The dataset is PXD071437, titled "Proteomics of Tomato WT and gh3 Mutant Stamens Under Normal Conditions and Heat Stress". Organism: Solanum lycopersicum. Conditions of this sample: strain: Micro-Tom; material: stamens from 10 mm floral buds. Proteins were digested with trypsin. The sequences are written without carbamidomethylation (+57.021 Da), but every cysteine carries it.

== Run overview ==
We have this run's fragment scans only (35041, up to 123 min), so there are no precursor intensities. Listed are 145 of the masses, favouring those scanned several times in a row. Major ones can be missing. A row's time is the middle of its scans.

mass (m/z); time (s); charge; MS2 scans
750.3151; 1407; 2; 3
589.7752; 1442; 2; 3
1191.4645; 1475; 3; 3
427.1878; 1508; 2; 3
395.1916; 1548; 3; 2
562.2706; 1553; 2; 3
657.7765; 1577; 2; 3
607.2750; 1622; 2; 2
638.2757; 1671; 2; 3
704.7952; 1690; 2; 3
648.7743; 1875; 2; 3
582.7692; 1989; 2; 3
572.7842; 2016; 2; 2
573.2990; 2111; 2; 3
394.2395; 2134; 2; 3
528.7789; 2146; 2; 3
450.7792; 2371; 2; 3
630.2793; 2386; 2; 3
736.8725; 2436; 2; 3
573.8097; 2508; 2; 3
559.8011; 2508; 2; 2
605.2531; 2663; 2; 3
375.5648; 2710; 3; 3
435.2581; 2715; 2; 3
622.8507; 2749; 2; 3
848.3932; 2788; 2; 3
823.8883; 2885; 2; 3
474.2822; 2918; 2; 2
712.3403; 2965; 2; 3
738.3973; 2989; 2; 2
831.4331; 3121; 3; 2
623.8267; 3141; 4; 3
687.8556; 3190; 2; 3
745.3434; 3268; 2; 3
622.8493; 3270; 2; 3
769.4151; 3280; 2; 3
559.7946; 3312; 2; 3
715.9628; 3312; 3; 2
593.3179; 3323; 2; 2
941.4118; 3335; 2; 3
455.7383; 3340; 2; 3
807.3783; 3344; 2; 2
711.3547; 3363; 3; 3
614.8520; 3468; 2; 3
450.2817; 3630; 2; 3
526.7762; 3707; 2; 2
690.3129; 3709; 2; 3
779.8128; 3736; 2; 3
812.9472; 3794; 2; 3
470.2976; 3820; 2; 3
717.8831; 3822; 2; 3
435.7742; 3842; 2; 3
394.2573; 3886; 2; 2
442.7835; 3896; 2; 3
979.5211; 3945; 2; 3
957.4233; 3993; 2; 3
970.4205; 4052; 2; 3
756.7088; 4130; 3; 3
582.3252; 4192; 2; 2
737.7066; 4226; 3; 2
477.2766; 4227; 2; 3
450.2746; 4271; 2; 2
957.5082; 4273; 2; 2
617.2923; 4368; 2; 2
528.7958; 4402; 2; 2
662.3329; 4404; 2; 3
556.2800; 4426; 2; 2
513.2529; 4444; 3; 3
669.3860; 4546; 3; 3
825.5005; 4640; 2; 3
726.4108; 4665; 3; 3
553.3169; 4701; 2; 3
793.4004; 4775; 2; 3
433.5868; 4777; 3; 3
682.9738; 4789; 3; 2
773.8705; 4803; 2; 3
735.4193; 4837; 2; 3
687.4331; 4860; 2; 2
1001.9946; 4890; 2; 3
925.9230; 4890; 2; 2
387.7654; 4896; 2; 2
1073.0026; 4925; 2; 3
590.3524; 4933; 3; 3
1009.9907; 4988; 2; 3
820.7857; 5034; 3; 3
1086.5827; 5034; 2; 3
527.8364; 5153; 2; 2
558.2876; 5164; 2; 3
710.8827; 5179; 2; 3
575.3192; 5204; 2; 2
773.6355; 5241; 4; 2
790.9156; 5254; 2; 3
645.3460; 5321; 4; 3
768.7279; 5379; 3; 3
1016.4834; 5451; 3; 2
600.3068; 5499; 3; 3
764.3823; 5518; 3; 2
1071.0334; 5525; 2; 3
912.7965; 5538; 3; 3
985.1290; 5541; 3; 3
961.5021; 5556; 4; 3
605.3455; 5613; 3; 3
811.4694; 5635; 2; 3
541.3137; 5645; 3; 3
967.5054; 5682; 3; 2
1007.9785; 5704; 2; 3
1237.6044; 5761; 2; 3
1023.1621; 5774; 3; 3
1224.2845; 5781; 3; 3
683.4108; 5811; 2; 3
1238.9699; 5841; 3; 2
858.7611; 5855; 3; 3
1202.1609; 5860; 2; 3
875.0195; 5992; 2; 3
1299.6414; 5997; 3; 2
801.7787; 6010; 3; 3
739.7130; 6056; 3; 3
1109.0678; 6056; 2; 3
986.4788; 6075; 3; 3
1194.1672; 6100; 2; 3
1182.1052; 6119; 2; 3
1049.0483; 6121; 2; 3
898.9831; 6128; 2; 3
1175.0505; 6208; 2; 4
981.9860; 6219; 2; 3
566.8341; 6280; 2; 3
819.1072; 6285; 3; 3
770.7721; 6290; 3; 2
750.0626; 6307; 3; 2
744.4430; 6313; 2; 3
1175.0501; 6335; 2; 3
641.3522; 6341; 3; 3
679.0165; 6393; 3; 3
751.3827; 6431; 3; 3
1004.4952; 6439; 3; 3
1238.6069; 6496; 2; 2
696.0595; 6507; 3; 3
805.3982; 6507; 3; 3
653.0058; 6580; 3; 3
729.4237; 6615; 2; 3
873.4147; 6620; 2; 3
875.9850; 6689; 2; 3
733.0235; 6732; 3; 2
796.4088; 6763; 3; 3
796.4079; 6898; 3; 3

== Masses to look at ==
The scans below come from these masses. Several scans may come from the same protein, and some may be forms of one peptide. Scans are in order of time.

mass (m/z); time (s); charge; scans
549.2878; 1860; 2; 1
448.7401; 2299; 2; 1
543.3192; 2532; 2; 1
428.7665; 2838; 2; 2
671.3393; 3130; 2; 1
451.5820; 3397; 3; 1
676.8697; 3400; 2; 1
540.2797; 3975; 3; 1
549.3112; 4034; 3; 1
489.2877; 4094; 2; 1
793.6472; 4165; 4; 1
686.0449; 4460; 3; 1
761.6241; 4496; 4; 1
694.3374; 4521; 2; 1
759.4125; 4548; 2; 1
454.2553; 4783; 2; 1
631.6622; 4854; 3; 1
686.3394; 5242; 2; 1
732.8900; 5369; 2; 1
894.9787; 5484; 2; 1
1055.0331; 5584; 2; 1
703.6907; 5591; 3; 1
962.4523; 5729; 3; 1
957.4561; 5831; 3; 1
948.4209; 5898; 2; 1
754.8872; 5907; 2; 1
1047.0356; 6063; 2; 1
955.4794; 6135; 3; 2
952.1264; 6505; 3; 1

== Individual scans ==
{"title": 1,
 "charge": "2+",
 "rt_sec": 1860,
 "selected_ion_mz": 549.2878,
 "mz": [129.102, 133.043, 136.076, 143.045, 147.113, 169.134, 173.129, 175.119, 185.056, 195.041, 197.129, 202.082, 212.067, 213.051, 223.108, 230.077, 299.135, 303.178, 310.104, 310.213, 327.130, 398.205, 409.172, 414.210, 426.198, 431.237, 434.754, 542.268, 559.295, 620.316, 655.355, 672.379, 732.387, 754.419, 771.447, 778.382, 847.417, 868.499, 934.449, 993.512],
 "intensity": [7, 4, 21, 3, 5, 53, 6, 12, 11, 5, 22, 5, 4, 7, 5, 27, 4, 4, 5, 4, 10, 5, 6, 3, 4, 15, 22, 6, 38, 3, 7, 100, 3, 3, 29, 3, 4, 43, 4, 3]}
Ranking:
1. DNPVLQQQR, almost certain, 99%
Ion assignments: int PV-CO 169.134, y1 175.119, int PV 197.129, a2 202.082, b2-H2O 212.067, b2-NH3 213.051, b2 230.077, a3 299.135, y2 303.178, b3-NH3 310.104, int PVL 310.213, b3 327.130, a4 398.205, b4-NH3 409.172, y3-NH3 414.210, b4 426.198, y3 431.237, y7++ 434.754, y4-NH3 542.268, y4 559.295, y5-NH3 655.355, y5 672.379, y6-NH3 754.419, y6 771.447, y7 868.499

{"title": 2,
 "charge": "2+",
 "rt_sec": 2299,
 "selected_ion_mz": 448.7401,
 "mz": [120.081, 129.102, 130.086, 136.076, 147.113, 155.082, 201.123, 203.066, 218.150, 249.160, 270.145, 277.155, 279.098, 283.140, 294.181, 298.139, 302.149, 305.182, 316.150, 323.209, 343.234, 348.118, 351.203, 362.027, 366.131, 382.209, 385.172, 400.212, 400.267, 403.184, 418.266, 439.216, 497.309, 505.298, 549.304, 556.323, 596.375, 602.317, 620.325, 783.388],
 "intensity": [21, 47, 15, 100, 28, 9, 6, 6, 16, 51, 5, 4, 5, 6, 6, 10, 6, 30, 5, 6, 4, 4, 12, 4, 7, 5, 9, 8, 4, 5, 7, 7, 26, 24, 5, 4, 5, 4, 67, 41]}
Ranking:
1. LYDSLSAK, almost certain, 99%
Ion assignments: y1-H2O 129.102, y1-NH3 130.086, imm(Y) 136.076, y1 147.113, y2-NH3 201.123, int DS 203.066, y2 218.150, a2 249.160, b2 277.155, int YD 279.098, int DSL-H2O 298.139, y6-NH3++ 302.149, y3 305.182, int DSL 316.150, int YDS-H2O 348.118, int YDS 366.131, int DSLS 403.184, y4 418.266, y5 505.298, y6-H2O 602.317, y6 620.325, y7 783.388

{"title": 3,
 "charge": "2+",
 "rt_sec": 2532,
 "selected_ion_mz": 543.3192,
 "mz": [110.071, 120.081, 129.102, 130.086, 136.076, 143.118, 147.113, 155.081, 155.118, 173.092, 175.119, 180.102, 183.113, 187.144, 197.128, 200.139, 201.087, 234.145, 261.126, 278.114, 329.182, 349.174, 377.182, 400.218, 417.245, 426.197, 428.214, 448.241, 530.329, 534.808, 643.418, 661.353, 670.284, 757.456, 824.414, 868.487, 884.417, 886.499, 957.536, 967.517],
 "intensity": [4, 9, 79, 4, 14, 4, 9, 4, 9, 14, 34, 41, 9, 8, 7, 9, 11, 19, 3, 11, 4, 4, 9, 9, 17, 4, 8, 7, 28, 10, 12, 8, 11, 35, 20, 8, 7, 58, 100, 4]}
Ranking:
1. KAENLILER, almost certain, 99%
Ion assignments: int AE-CO 173.092, y1 175.119, b2-NH3 183.113, b2 200.139, int AE 201.087, b3 329.182, y3-NH3 400.218, y3 417.245, b4-NH3 426.197, int AENL 428.214, y4 530.329, precursor-NH3++ 534.808, y5 643.418, y6 757.456, y7-H2O 868.487, y7 886.499, y8 957.536

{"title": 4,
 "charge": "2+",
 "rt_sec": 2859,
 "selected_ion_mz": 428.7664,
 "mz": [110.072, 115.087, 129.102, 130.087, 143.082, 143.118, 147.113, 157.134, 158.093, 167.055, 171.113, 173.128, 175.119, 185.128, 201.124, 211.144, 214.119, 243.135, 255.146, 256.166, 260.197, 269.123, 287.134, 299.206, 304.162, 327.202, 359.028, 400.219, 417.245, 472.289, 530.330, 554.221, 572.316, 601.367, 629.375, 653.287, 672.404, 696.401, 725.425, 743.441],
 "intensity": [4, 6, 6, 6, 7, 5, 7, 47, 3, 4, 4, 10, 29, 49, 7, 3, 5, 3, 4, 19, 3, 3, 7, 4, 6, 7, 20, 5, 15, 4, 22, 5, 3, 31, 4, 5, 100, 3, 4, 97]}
Ranking:
1. IAAALIER, almost certain, 99%
Ion assignments: int AA-CO 115.087, int AA 143.082, a2 157.134, y1-NH3 158.093, y1 175.119, b2 185.128, int AAA 214.119, int IE 243.135, b3 256.166, y2-NH3 287.134, a4 299.206, y2 304.162, b4 327.202, y3-NH3 400.219, y3 417.245, y4 530.330, y5 601.367, y6 672.404, y7-H2O 725.425, y7 743.441

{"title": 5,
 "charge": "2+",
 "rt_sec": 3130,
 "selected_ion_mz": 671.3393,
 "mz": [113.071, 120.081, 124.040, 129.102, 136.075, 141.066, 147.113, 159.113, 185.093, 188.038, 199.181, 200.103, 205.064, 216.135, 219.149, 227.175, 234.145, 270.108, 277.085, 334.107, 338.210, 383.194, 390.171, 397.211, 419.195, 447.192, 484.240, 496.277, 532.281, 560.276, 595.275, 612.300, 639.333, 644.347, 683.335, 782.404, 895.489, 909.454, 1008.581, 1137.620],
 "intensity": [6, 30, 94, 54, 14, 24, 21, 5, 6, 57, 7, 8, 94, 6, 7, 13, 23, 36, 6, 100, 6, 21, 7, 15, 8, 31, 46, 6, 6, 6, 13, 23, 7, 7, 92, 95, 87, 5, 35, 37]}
Ranking:
1. GM(ox)ELLVAQSYSK, almost certain, 99%
Ion assignments: y1-H2O 129.102, imm(Y) 136.075, b2-CH4SO 141.066, y1 147.113, int LL-CO 199.181, int AQ 200.103, b2 205.064, y2-H2O 216.135, int LL 227.175, y2 234.145, b3-CH4SO 270.108, int M(ox)E 277.085, b3 334.107, y7-NH3++ 383.194, int M(ox)EL 390.171, y3 397.211, a4 419.195, b4 447.192, y4 484.240, y9-NH3++ 496.277, a5 532.281, b5 560.276, y5-NH3 595.275, y5 612.300, y6 683.335, y7 782.404, y8 895.489, y9 1008.581, y10 1137.620

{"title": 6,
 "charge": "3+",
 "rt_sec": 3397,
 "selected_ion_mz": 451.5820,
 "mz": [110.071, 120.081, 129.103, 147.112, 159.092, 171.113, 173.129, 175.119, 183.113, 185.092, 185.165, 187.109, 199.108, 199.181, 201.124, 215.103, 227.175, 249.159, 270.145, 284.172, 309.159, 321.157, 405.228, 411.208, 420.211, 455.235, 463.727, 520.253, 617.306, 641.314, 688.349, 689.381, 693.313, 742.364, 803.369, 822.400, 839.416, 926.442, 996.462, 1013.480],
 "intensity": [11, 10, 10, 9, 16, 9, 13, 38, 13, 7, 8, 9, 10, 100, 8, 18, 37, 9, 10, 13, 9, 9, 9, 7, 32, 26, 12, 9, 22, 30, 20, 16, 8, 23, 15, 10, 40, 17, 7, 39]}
Ranking:
1. ILISSPTWGNHK, almost certain, 99%
Ion assignments: imm(H) 110.071, y1-H2O 129.103, y1 147.112, imm(W) 159.092, int PT-CO 171.113, int IS-CO 173.129, int IS-H2O 183.113, int SP 185.092, int PT 199.108, a2 199.181, int IS 201.124, b2 227.175, y2 284.172, y5++ 321.157, y7-H2O++ 411.208, y7++ 420.211, y4 455.235, y8++ 463.727, y5 641.314, int PTWGNH 693.313, y6 742.364, y7 839.416, y8 926.442, y9-NH3 996.462, y9 1013.480

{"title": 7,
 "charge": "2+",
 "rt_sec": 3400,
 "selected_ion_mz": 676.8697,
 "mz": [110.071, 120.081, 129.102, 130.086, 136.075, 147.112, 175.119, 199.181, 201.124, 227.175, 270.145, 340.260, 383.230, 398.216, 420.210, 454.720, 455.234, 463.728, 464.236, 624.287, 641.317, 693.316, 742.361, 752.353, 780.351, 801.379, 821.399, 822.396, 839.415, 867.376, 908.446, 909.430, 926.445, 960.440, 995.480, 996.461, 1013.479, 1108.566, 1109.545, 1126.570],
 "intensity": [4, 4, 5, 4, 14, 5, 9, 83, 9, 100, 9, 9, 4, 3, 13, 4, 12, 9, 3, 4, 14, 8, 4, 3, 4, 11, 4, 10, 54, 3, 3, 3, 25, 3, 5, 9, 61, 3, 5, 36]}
Same neutral mass as scan 6, at another charge and at about the same time. The peaks in common include scan 6's y4, y5, y6, y7, y7++, y8, y8++ and y9.
Ranking:
1. ILISSPTWGNHK, almost certain, 99%
Ion assignments: imm(H) 110.071, y1-H2O 129.102, y1-NH3 130.086, y1 147.112, a2 199.181, int IS 201.124, b2 227.175, b3 340.260, y3 398.216, y7++ 420.210, y8-H2O++ 454.720, y4 455.234, y8++ 463.728, y5-NH3 624.287, y5 641.317, y6 742.361, y7-H2O 821.399, y7-NH3 822.396, y7 839.415, y8-H2O 908.446, y8-NH3 909.430, y8 926.445, y9-H2O 995.480, y9-NH3 996.461, y9 1013.479, y10-H2O 1108.566, y10-NH3 1109.545, y10 1126.570

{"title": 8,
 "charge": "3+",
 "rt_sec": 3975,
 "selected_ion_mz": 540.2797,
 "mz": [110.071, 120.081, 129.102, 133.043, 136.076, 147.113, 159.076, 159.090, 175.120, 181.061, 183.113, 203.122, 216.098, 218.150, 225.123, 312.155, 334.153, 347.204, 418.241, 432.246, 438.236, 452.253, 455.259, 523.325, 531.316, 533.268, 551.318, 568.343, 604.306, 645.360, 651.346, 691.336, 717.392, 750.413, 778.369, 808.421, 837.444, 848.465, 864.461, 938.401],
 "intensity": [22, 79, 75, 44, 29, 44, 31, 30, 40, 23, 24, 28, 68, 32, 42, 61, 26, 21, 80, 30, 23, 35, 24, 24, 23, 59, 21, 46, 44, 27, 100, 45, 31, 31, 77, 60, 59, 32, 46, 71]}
Ranking:
1. IGAINVLCSSADAATR, almost certain, 99%
Ion assignments: imm(C(cam)) 133.043, y1 175.120, y3 347.204, y4 418.241, b5-NH3 452.253, y5 533.268, b6-NH3 551.318, b6 568.343, y6 604.306, y7 691.336, y8 778.369, y9 938.401

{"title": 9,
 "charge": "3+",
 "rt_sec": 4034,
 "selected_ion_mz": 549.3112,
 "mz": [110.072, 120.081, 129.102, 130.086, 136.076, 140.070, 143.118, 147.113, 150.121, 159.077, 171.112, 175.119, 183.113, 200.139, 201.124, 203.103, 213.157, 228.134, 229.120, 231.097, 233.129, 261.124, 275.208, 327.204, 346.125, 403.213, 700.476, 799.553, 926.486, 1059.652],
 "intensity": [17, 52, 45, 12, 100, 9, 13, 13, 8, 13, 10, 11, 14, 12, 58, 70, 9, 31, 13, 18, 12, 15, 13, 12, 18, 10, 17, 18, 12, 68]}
Ranking:
1. TEDLQPYVLNVVKK, almost certain, 99%
Ion assignments: y1-H2O 129.102, y1-NH3 130.086, imm(Y) 136.076, y1 147.113, int LN-CO 200.139, int DL-CO 201.124, a2 203.103, int LN 228.134, int DL 229.120, b2 231.097, int PY-CO 233.129, int PY 261.124, y2 275.208, int VLN 327.204, b3 346.125, y6 700.476, y7 799.553, y9 1059.652

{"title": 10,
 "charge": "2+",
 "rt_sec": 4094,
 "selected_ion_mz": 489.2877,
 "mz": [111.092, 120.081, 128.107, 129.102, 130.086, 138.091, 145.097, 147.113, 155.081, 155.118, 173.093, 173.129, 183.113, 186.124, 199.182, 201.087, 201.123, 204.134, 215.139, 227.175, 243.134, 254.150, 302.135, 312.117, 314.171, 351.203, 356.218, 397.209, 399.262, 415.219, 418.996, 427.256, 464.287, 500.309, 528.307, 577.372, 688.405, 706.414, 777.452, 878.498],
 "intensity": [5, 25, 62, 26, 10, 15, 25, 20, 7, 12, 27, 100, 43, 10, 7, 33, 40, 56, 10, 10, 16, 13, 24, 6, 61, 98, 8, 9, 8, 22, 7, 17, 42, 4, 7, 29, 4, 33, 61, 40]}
Ranking:
1. VTAELLFGK, almost certain, 99%
Ion assignments: imm(F) 120.081, y1-H2O 129.102, y1-NH3 130.086, int TA-CO 145.097, y1 147.113, int TA-H2O 155.081, int TA 173.093, a2 173.129, b2-H2O 183.113, y2-H2O 186.124, int LL-CO 199.182, int AE 201.087, b2 201.123, y2 204.134, int EL-CO 215.139, int LL 227.175, int EL 243.134, b3-H2O 254.150, int TAE 302.135, int AEL 314.171, y3 351.203, int ELL 356.218, int TAEL 415.219, int AELL 427.256, y4 464.287, y5 577.372, y6-H2O 688.405, y6 706.414, y7 777.452, y8 878.498

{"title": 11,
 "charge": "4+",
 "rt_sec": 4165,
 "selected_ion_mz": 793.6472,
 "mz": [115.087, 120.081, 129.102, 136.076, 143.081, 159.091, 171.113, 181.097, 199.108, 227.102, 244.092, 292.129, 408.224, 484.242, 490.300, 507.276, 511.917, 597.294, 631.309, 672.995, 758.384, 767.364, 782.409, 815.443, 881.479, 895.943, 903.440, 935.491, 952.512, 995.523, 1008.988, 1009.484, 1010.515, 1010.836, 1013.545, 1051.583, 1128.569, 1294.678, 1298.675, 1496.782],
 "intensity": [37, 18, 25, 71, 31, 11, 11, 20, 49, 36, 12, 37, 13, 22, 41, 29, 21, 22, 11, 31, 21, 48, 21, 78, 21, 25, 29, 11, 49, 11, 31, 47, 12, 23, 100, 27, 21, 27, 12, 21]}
Ranking:
1. AAPEGSFILLHGCAHNPTGIDPTPEQWKK, about even, 60%
2. other, about even, 40%
Ion assignments: a2 115.087, imm(F) 120.081, y1-H2O 129.102, b2 143.081, imm(W) 159.091, int GSF 292.129, y6++ 408.224, int PTGID 484.242, y8++ 507.276, int PEGSFI 631.309, y6 815.443, y8-H2O 995.523, y18-H2O++ 1009.484, y27+++ 1010.515, y8 1013.545, y9 1128.569, y11 1298.675, y13 1496.782

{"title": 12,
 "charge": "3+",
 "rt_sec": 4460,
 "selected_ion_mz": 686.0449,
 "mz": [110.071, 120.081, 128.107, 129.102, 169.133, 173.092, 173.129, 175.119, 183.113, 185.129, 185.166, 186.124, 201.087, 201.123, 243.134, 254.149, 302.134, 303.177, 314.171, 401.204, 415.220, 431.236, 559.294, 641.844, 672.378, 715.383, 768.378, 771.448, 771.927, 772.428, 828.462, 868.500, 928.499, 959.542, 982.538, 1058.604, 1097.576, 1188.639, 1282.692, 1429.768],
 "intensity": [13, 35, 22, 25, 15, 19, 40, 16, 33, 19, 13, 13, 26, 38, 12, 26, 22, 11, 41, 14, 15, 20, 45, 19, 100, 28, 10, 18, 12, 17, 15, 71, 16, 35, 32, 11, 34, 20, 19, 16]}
Relative to scan 1, this peptide measures about 958.55 Da heavier. Shared peaks include scan 1's y1, y2, y3, y4, y5, y6 and y7. Moved by the same mass: that scan's b2 to 1188.639 (b11 here).
Ranking:
1. VTAELLFGKDNPVLQQQR, almost certain, 99%
Ion assignments: imm(F) 120.081, int TA 173.092, a2 173.129, y1 175.119, b2-H2O 183.113, int GK 186.124, int AE 201.087, b2 201.123, int EL 243.134, b3-H2O 254.149, int TAE 302.134, y2 303.177, int AEL 314.171, b4 401.204, int TAEL 415.220, y3 431.236, y4 559.294, y11++ 641.844, y5 672.378, y12++ 715.383, y6 771.448, y13++ 771.927, y13++ iso1 772.428, y14++ 828.462, y7 868.500, y16++ 928.499, b9 959.542, y8 982.538, y9 1097.576, b11 1188.639, y11 1282.692, y12 1429.768

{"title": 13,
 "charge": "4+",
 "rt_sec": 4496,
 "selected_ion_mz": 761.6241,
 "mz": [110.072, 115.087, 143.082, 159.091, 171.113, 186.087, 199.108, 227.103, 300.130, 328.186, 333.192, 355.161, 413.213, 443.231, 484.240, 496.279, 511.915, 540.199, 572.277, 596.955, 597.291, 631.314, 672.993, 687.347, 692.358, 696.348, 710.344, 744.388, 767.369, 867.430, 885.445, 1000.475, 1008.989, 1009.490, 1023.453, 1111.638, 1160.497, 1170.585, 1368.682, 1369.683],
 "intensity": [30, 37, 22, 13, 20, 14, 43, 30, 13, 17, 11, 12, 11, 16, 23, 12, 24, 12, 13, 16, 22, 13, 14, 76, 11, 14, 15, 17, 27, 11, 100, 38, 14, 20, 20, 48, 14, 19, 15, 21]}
Ranking:
1. AAPEGSFILLHGCAHNPTGIDPTPEQWK, highly likely, 90%
Ion assignments: imm(H) 110.072, a2 115.087, b2 143.082, imm(W) 159.091, int GI 171.113, int PT 199.108, int PE 227.103, y2 333.192, int PEQ 355.161, y7++ 443.231, int PTGID 484.240, int PEGSFI 631.314, y5 687.347, y7-H2O 867.430, y7 885.445, y8 1000.475, y10 1170.585, y12 1368.682, y12 iso1 1369.683

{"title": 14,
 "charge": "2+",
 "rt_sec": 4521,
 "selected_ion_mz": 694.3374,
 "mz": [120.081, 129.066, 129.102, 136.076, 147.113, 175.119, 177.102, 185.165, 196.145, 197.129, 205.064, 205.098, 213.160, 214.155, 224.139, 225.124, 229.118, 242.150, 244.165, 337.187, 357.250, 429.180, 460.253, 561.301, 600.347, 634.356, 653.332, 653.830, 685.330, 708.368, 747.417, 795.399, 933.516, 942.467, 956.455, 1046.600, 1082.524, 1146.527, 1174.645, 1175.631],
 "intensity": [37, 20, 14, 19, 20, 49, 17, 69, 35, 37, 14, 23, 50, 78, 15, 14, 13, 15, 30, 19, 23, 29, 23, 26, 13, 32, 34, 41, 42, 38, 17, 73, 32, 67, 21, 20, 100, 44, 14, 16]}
Ranking:
1. QIGM(ox)FSFTGLDR, almost certain, 99%
Ion assignments: imm(F) 120.081, y1 175.119, int GM(ox) 205.064, a2 214.155, b2-H2O 224.139, b2-NH3 225.124, int LD 229.118, b2 242.150, b4-NH3 429.180, y4 460.253, y5 561.301, precursor-H2O++ 685.330, y6 708.368, y7 795.399, y8 942.467, y10-CH4SO 1082.524, y10 1146.527

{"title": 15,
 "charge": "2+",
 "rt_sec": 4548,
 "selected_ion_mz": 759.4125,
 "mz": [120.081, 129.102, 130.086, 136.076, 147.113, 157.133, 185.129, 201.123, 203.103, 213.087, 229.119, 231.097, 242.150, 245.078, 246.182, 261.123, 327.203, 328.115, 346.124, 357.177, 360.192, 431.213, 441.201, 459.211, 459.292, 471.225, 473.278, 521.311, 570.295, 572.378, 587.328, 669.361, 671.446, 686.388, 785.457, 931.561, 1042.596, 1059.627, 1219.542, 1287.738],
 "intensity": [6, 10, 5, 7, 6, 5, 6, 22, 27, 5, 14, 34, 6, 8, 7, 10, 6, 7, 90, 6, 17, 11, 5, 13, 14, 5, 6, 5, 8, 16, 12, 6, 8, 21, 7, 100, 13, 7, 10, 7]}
Relative to scan 9, the neutral mass is about 128.10 Da lighter. Recurring here: that scan's b2, b3 and y1. Moved by the same mass: that scan's y6 to 572.378 (y5 here), y7 to 671.446 (y6 here), y9 to 931.561 (y8 here).
Ranking:
1. TEDLQPYVLNVVK, almost certain, 99%
Ion assignments: y1-H2O 129.102, y1-NH3 130.086, imm(Y) 136.076, y1 147.113, int DL-CO 201.123, a2 203.103, b2-H2O 213.087, int DL 229.119, b2 231.097, int LQ 242.150, int ED 245.078, y2 246.182, int PY 261.123, int VLN 327.203, b3-H2O 328.115, b3 346.124, int DLQ 357.177, int PYV 360.192, a4 431.213, b4-H2O 441.201, b4 459.211, y4 459.292, int PYVL 473.278, y5 572.378, y6 671.446, int PYVLNV 686.388, y8 931.561, y9-NH3 1042.596, y9 1059.627, y11 1287.738

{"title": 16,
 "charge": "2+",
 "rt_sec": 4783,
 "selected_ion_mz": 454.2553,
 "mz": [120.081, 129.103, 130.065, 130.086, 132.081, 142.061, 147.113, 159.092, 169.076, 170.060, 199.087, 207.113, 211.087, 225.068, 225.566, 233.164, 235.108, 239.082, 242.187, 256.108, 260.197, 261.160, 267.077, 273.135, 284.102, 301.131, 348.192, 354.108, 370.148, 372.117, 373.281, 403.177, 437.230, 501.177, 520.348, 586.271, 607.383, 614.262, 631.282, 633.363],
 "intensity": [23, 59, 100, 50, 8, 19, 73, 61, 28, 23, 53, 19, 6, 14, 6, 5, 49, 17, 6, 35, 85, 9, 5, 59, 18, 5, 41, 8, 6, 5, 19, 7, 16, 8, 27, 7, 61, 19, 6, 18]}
Ranking:
1. NWSFILK, almost certain, 99%
Ion assignments: imm(F) 120.081, y1-H2O 129.103, y1-NH3 130.086, y1 147.113, imm(W) 159.092, int SF-CO 207.113, int FI-CO 233.164, int SF 235.108, y2-H2O 242.187, y2 260.197, int FI 261.160, a2 273.135, b2-NH3 284.102, b2 301.131, int SFI 348.192, b3-H2O 370.148, y3 373.281, y4 520.348, y5 607.383, b5-NH3 631.282

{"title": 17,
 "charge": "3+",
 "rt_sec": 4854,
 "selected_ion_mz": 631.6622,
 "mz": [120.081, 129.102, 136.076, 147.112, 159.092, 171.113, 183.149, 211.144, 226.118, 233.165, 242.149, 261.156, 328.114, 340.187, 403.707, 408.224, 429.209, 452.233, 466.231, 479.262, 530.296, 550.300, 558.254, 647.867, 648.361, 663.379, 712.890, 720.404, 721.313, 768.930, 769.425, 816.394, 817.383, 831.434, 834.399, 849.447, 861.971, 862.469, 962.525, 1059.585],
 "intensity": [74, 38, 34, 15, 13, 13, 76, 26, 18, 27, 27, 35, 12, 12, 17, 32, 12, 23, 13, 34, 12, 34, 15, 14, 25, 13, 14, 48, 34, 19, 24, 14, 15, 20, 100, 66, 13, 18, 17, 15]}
Ranking:
1. GENKEYLPIEGLAAFNK, almost certain, 99%
Ion assignments: imm(F) 120.081, y1-H2O 129.102, imm(Y) 136.076, y1 147.112, int GL 171.113, int LP-CO 183.149, int LP 211.144, int GLA 242.149, y2 261.156, int PIE 340.187, y3 408.224, b4 429.209, b8++ 466.231, y4 479.262, y10++ 530.296, y5 550.300, b5 558.254, y6 663.379, y7 720.404, b6 721.313, b7-H2O 816.394, b7-NH3 817.383, y8-H2O 831.434, b7 834.399, y8 849.447, y9 962.525, y10 1059.585

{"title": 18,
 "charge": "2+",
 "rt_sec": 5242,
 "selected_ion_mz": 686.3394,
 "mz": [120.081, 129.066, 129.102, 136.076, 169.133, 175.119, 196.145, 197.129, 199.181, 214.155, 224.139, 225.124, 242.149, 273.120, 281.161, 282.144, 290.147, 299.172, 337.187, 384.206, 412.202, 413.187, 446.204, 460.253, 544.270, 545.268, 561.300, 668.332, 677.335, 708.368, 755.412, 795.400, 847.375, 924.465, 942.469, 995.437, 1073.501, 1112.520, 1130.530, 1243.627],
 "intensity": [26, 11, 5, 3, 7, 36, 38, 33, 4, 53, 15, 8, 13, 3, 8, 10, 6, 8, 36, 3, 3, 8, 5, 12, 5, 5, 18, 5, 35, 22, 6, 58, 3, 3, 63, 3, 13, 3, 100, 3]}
Against scan 14, this peptide measures about 16.00 Da lighter. The peaks in common include that scan's b2, y1, y4, y5, y6, y7 and y8. Shifted by that mass: scan 14's y10 to 1130.530.
Ranking:
1. QIGMFSFTGLDR, almost certain, 99%
Ion assignments: imm(F) 120.081, y1 175.119, a2 214.155, b2-H2O 224.139, b2-NH3 225.124, b2 242.149, y2-NH3 273.120, b3-H2O 281.161, b3-NH3 282.144, y2 290.147, b3 299.172, b4-H2O 412.202, b4-NH3 413.187, y4 460.253, y5-NH3 544.270, y5 561.300, precursor-H2O++ 677.335, y6 708.368, y7 795.400, y8-H2O 924.465, y8 942.469, y9 1073.501, y10-H2O 1112.520, y10 1130.530

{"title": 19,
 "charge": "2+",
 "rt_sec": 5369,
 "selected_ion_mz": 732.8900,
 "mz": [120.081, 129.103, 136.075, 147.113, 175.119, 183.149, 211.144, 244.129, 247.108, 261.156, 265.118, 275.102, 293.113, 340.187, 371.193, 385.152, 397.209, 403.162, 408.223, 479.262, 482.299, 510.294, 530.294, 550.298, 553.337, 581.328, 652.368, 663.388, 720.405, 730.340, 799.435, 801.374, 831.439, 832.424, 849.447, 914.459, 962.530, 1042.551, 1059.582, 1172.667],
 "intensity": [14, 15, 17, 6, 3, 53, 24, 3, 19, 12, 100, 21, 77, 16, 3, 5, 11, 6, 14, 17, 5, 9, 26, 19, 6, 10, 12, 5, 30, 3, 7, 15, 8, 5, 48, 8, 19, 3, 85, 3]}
Against scan 17, the neutral mass is about 428.20 Da lighter. Shared peaks include that scan's y4, y5, y6, y7, y8, y9, y10 and y10++. Moved by the same mass: that scan's b6 to 293.113 (b2 here).
Ranking:
1. EYLPIEGLAAFNK, almost certain, 99%
Ion assignments: imm(F) 120.081, y1-H2O 129.103, imm(Y) 136.075, y1 147.113, int LP-CO 183.149, int LP 211.144, y2-NH3 244.129, y2 261.156, a2 265.118, b2-H2O 275.102, b2 293.113, int PIE 340.187, int EGLA 371.193, int PIEG 397.209, y3 408.223, y4 479.262, int PIEGL 510.294, y10++ 530.294, y5 550.298, int PIEGLA 581.328, y6 663.388, y7 720.405, y8-H2O 831.439, y8-NH3 832.424, y8 849.447, y9 962.530, y10-NH3 1042.551, y10 1059.582, y11 1172.667

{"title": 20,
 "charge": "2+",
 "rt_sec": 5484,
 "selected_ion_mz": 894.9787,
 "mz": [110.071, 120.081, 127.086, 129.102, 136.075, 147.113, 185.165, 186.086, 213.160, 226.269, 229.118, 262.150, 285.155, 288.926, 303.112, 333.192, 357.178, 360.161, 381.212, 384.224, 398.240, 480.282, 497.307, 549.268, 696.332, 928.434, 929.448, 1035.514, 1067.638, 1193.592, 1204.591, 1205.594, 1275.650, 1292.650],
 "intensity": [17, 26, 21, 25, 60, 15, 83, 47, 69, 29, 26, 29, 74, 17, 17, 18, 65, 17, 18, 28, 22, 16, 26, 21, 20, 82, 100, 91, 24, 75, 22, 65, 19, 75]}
Ranking:
1. IVANVVGTPELFSEWK, almost certain, 99%
Ion assignments: imm(F) 120.081, y1-H2O 129.102, y1 147.113, a2 185.165, int AN 186.086, b2 213.160, int VAN 285.155, y2 333.192, b4-NH3 381.212, int VANV 384.224, b4 398.240, b5-NH3 480.282, b5 497.307, y4 549.268, y5 696.332, y8 1035.514, y10 1193.592, y11 1292.650

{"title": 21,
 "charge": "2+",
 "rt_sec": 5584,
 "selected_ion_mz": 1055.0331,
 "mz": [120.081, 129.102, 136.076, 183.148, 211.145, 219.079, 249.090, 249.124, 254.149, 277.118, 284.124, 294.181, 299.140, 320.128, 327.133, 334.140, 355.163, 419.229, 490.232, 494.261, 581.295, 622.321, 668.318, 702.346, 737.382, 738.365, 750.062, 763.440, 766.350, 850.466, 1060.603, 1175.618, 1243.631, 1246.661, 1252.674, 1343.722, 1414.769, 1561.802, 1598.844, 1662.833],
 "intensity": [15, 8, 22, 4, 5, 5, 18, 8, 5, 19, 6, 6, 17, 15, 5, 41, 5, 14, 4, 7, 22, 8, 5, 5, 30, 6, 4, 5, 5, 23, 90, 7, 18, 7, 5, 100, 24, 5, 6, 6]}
Ranking:
1. FEGITM(ox)APADPILGVSEAFK, almost certain, 99%
Ion assignments: imm(F) 120.081, y1-H2O 129.102, int PI-CO 183.148, int PI 211.145, int M(ox)A 219.079, int TM(ox) 249.090, a2 249.124, b2 277.118, int PAD 284.124, y2 294.181, int TM(ox)A 320.128, b3 334.140, int APAD 355.163, y4 494.261, y5 581.295, b7-CH4SO 702.346, y7 737.382, b7 766.350, y8 850.466, y10 1060.603, y12 1246.661, y13 1343.722, y14 1414.769, y15 1561.802, y16-CH4SO 1598.844, y16 1662.833

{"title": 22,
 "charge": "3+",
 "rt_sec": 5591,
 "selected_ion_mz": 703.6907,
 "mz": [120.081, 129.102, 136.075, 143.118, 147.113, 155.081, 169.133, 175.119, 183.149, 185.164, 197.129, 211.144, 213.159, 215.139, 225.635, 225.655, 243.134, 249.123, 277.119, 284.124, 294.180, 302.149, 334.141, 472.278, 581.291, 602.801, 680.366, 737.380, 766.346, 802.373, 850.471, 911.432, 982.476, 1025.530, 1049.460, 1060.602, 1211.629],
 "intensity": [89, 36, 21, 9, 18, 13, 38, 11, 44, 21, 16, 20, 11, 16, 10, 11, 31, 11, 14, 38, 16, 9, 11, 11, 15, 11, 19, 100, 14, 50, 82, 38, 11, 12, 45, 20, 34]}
Same neutral mass as scan 21, at another charge and at about the same time. Recurring here: scan 21's b2, b3, b7, y2, y5, y7, y8 and y10.
Ranking:
1. FEGITM(ox)APADPILGVSEAFK, almost certain, 99%
Ion assignments: imm(F) 120.081, y1-H2O 129.102, y1 147.113, int PI-CO 183.149, int IT-H2O 197.129, int PI 211.144, int IT 215.139, a2 249.123, b2 277.119, int PAD 284.124, y2 294.180, b3 334.141, y5 581.291, y6 680.366, y7 737.380, b7 766.346, y8 850.471, b10 1049.460, y10 1060.602

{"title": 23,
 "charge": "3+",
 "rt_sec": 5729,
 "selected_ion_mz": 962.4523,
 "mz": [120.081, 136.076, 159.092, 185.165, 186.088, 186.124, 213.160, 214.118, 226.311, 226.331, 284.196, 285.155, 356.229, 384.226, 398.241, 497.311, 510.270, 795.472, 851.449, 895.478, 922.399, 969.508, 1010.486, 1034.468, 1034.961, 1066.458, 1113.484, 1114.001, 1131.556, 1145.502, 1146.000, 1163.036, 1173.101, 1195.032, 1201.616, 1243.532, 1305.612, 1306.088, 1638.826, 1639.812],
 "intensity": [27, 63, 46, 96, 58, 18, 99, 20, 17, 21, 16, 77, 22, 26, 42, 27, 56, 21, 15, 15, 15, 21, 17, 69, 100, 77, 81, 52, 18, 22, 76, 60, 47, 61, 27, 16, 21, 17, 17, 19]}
Ranking:
1. IVANVVGTPELFSEWKEEM(ox)EM(ox)MAGR, about even, 40%
2. IVANVVGTPELFSEWKEEM(ox)EMM(ox)AGR, less likely, 30%
3. IVANVVGTPELFSEWKEEMEM(ox)M(ox)AGR, less likely, 15%
Localization is not certain.
Ion assignments under the best match: imm(F) 120.081, imm(W) 159.092, a2 185.165, b2 213.160, b3 284.196, int VAN 285.155, int VANV 384.226, b4 398.241, b5 497.311, y17-CH4SO++ 1034.468, y17-CH4SO++ iso1 1034.961, y17++ 1066.458, y19++ 1145.502, y20-CH4SO++ 1163.036, y20++ 1195.032, y10 1243.532

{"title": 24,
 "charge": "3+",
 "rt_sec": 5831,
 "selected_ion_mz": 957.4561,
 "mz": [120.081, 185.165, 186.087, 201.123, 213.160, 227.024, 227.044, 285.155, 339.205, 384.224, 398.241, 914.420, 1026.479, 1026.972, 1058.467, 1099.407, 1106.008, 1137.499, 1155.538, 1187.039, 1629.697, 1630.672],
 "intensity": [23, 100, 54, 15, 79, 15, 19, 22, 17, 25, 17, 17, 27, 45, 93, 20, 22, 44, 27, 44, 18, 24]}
Ranking:
1. IVANVVGTPELFSEWKEEM(ox)EMMAGR as its M+1 isotope, about even, 45%
2. IVANVVGTPELFSEWKEEMEM(ox)MAGR as its M+1 isotope, less likely, 25%
3. IVANVVGTPELFSEWKEEMEMM(ox)AGR as its M+1 isotope, less likely, 20%
Localization is not certain.
Ion assignments under the best match: imm(F) 120.081, a2 185.165, int AN 186.087, b2 213.160, int VAN 285.155, int VANV 384.224, b4 398.241, y17++ 1058.467, y19++ 1137.499, y20++ 1187.039

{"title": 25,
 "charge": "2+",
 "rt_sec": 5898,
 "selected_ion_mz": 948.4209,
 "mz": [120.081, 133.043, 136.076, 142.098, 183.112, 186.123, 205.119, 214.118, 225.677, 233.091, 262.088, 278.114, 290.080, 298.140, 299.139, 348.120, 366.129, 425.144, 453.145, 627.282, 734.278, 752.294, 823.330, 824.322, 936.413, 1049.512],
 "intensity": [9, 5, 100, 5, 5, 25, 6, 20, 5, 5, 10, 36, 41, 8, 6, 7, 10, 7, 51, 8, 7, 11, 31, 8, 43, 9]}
Ranking:
1. CEYLADAIIDSYYNVS, highly likely, 90%
Ion assignments: a1 133.043, imm(Y) 136.076, int NV-CO 186.123, y2 205.119, int NV 214.118, a2 262.088, int YN 278.114, b2 290.080, int DSY-H2O 348.120, int DSY 366.129, a3 425.144, b3 453.145, y5-H2O 627.282, b6-H2O 734.278, b6 752.294, b7 823.330, b8 936.413, b9 1049.512

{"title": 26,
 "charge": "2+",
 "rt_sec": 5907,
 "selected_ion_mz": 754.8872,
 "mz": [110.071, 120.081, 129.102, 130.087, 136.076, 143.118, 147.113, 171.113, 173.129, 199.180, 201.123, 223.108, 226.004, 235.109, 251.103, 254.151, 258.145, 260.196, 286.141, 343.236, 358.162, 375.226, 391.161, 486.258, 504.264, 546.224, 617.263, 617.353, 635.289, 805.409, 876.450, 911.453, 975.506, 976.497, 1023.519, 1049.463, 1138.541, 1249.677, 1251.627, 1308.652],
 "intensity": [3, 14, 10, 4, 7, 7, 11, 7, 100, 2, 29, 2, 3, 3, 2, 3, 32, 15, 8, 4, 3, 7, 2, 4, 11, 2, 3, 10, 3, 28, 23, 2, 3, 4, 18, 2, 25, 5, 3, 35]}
Ranking:
1. TVGLDFAGMIEDIK, almost certain, 99%
Ion assignments: imm(F) 120.081, y1-H2O 129.102, y1-NH3 130.087, int GL-CO 143.118, y1 147.113, int GL 171.113, a2 173.129, b2 201.123, b3 258.145, y2 260.196, int GLD 286.141, int IED 358.162, y3 375.226, int DFAG 391.161, b5 486.258, y4 504.264, y5 617.353, y7 805.409, y8 876.450, y9 1023.519, y10 1138.541, y11 1251.627, y12 1308.652

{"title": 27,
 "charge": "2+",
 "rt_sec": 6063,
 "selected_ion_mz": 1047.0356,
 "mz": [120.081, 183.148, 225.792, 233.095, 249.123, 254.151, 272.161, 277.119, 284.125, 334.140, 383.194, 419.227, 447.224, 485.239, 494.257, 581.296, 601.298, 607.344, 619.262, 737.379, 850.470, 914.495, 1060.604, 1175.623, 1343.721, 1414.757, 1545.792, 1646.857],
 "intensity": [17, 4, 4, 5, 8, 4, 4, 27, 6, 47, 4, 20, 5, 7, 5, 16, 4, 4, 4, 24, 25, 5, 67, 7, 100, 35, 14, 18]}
Against scan 22, the neutral mass is about 15.99 Da lighter. The peaks in common include scan 22's b2, b3, y5, y7, y8 and y10.
Ranking:
1. FEGITMAPADPILGVSEAFK, almost certain, 99%
Ion assignments: imm(F) 120.081, int TM 233.095, a2 249.123, int GIT-H2O 254.151, int GIT 272.161, b2 277.119, int PAD 284.125, b3 334.140, a4 419.227, b4 447.224, y4 494.257, y5 581.296, int PADPIL 607.344, y7 737.379, y8 850.470, y10 1060.604, y11 1175.623, y13 1343.721, y14 1414.757, y15 1545.792, y16 1646.857

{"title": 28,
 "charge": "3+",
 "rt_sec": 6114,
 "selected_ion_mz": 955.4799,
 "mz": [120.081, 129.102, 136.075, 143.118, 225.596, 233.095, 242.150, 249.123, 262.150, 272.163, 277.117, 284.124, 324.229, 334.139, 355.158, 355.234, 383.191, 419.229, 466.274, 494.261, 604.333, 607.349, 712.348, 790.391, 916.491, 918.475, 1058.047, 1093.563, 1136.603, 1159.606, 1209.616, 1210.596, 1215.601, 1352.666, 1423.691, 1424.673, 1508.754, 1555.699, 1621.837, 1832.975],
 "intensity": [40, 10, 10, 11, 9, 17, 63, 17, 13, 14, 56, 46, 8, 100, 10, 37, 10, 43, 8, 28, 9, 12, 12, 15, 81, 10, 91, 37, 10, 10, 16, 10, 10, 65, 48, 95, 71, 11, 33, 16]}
Compared with scan 27, the neutral mass is about 771.36 Da heavier. The peaks in common include that scan's b2 and b3. Moved by the same mass: scan 27's y5 to 1352.666 (y12 here), y7 to 1508.754 (y14 here), y8 to 1621.837 (y15 here).
Ranking:
1. FEGITMAPADPILGVSEAFKADTNELK, almost certain, 99%
Ion assignments: imm(F) 120.081, y1-H2O 129.102, int TM 233.095, a2 249.123, b2 277.117, int PAD 284.124, int PIL 324.229, b3 334.139, int APAD 355.158, int PADPI 494.261, y5 604.333, y7 790.391, y17++ 916.491, y20++ 1058.047, y21++ 1093.563, y10 1136.603, y23++ 1209.616, y12 1352.666, y14 1508.754, y15 1621.837

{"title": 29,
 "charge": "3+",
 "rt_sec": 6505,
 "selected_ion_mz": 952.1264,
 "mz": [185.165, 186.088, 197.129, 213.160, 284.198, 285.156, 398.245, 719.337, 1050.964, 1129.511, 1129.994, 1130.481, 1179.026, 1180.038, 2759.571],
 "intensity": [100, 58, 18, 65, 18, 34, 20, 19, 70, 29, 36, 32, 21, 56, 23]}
Ranking:
1. IVANVVGTPELFSEWKEEMEMMAGR as its M+1 isotope, about even, 60%
2. other, about even, 40%
Ion assignments: a2 185.165, int AN 186.088, b2 213.160, b3 284.198, int VAN 285.156, b4 398.245, y19++ 1129.511, y20++ 1179.026

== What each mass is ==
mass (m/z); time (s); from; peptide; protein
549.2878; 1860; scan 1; DNPVLQQQR; Aspartate aminotransferase (A0A3Q7HNA9)
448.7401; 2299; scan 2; LYDSLSAK; Aspartate aminotransferase (A0A3Q7HNA9)
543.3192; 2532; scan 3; KAENLILER; Aspartate aminotransferase (A0A3Q7HNA9)
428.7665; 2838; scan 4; IAAALIER; Aspartate aminotransferase (A0A3Q7HNA9)
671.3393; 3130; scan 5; GM(ox)ELLVAQSYSK; Aspartate aminotransferase (A0A3Q7HNA9)
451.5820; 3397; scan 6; ILISSPTWGNHK; Aspartate aminotransferase (A0A3Q7HNA9)
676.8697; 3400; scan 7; ILISSPTWGNHK; Aspartate aminotransferase (A0A3Q7HNA9)
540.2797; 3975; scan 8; IGAINVLCSSADAATR; Aspartate aminotransferase (A0A3Q7HNA9)
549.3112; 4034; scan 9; TEDLQPYVLNVVKK; Aspartate aminotransferase (A0A3Q7HNA9)
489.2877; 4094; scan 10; VTAELLFGK; Aspartate aminotransferase (A0A3Q7HNA9)
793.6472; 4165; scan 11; AAPEGSFILLHGCAHNPTGIDPTPEQWKK (uncertain); Aspartate aminotransferase (A0A3Q7HNA9), if the peptide is right
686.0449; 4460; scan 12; VTAELLFGKDNPVLQQQR; Aspartate aminotransferase (A0A3Q7HNA9)
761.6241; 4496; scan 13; AAPEGSFILLHGCAHNPTGIDPTPEQWK; Aspartate aminotransferase (A0A3Q7HNA9)
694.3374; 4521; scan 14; QIGM(ox)FSFTGLDR; Aspartate aminotransferase (A0A3Q7HNA9)
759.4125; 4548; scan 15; TEDLQPYVLNVVK; Aspartate aminotransferase (A0A3Q7HNA9)
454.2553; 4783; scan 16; NWSFILK; Aspartate aminotransferase (A0A3Q7HNA9)
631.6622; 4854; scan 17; GENKEYLPIEGLAAFNK; Aspartate aminotransferase (A0A3Q7HNA9)
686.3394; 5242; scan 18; QIGMFSFTGLDR; Aspartate aminotransferase (A0A3Q7HNA9)
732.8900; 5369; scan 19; EYLPIEGLAAFNK; Aspartate aminotransferase (A0A3Q7HNA9)
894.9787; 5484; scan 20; IVANVVGTPELFSEWK; Aspartate aminotransferase (A0A3Q7HNA9)
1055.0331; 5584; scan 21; FEGITM(ox)APADPILGVSEAFK; Aspartate aminotransferase (A0A3Q7HNA9)
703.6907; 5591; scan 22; FEGITM(ox)APADPILGVSEAFK; Aspartate aminotransferase (A0A3Q7HNA9)
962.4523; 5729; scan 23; IVANVVGTPELFSEWKEEM(ox)EM(ox)MAGR (site uncertain); Aspartate aminotransferase (A0A3Q7HNA9)
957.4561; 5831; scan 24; IVANVVGTPELFSEWKEEM(ox)EMMAGR as its M+1 isotope (site uncertain); Aspartate aminotransferase (A0A3Q7HNA9)
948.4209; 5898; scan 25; CEYLADAIIDSYYNVS; Aspartate aminotransferase (A0A3Q7HNA9)
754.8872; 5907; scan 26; TVGLDFAGMIEDIK; Aspartate aminotransferase (A0A3Q7HNA9)
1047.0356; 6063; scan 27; FEGITMAPADPILGVSEAFK; Aspartate aminotransferase (A0A3Q7HNA9)
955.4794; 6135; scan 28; FEGITMAPADPILGVSEAFKADTNELK; Aspartate aminotransferase (A0A3Q7HNA9)
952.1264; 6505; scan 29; IVANVVGTPELFSEWKEEMEMMAGR as its M+1 isotope (uncertain); Aspartate aminotransferase (A0A3Q7HNA9), if the peptide is right

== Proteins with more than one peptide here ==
- Scans 1, 2, 3, 4, 5, 6, 7, 8, 9, 10, 12, 13, 14, 15, 16, 17, 18, 19, 20, 21, 22, 23, 24, 25, 26, 27 and 28: 22 peptides of Aspartate aminotransferase (LOC101261642, A0A3Q7HNA9). These scans cover residues 62-88, 98-154, 169-176, 183-194, 214-255, 296-307, 316-331, 354-378, 386-393, 399-417 and 447-462 of its 462 residues. Scans 11 and 29 may belong here too.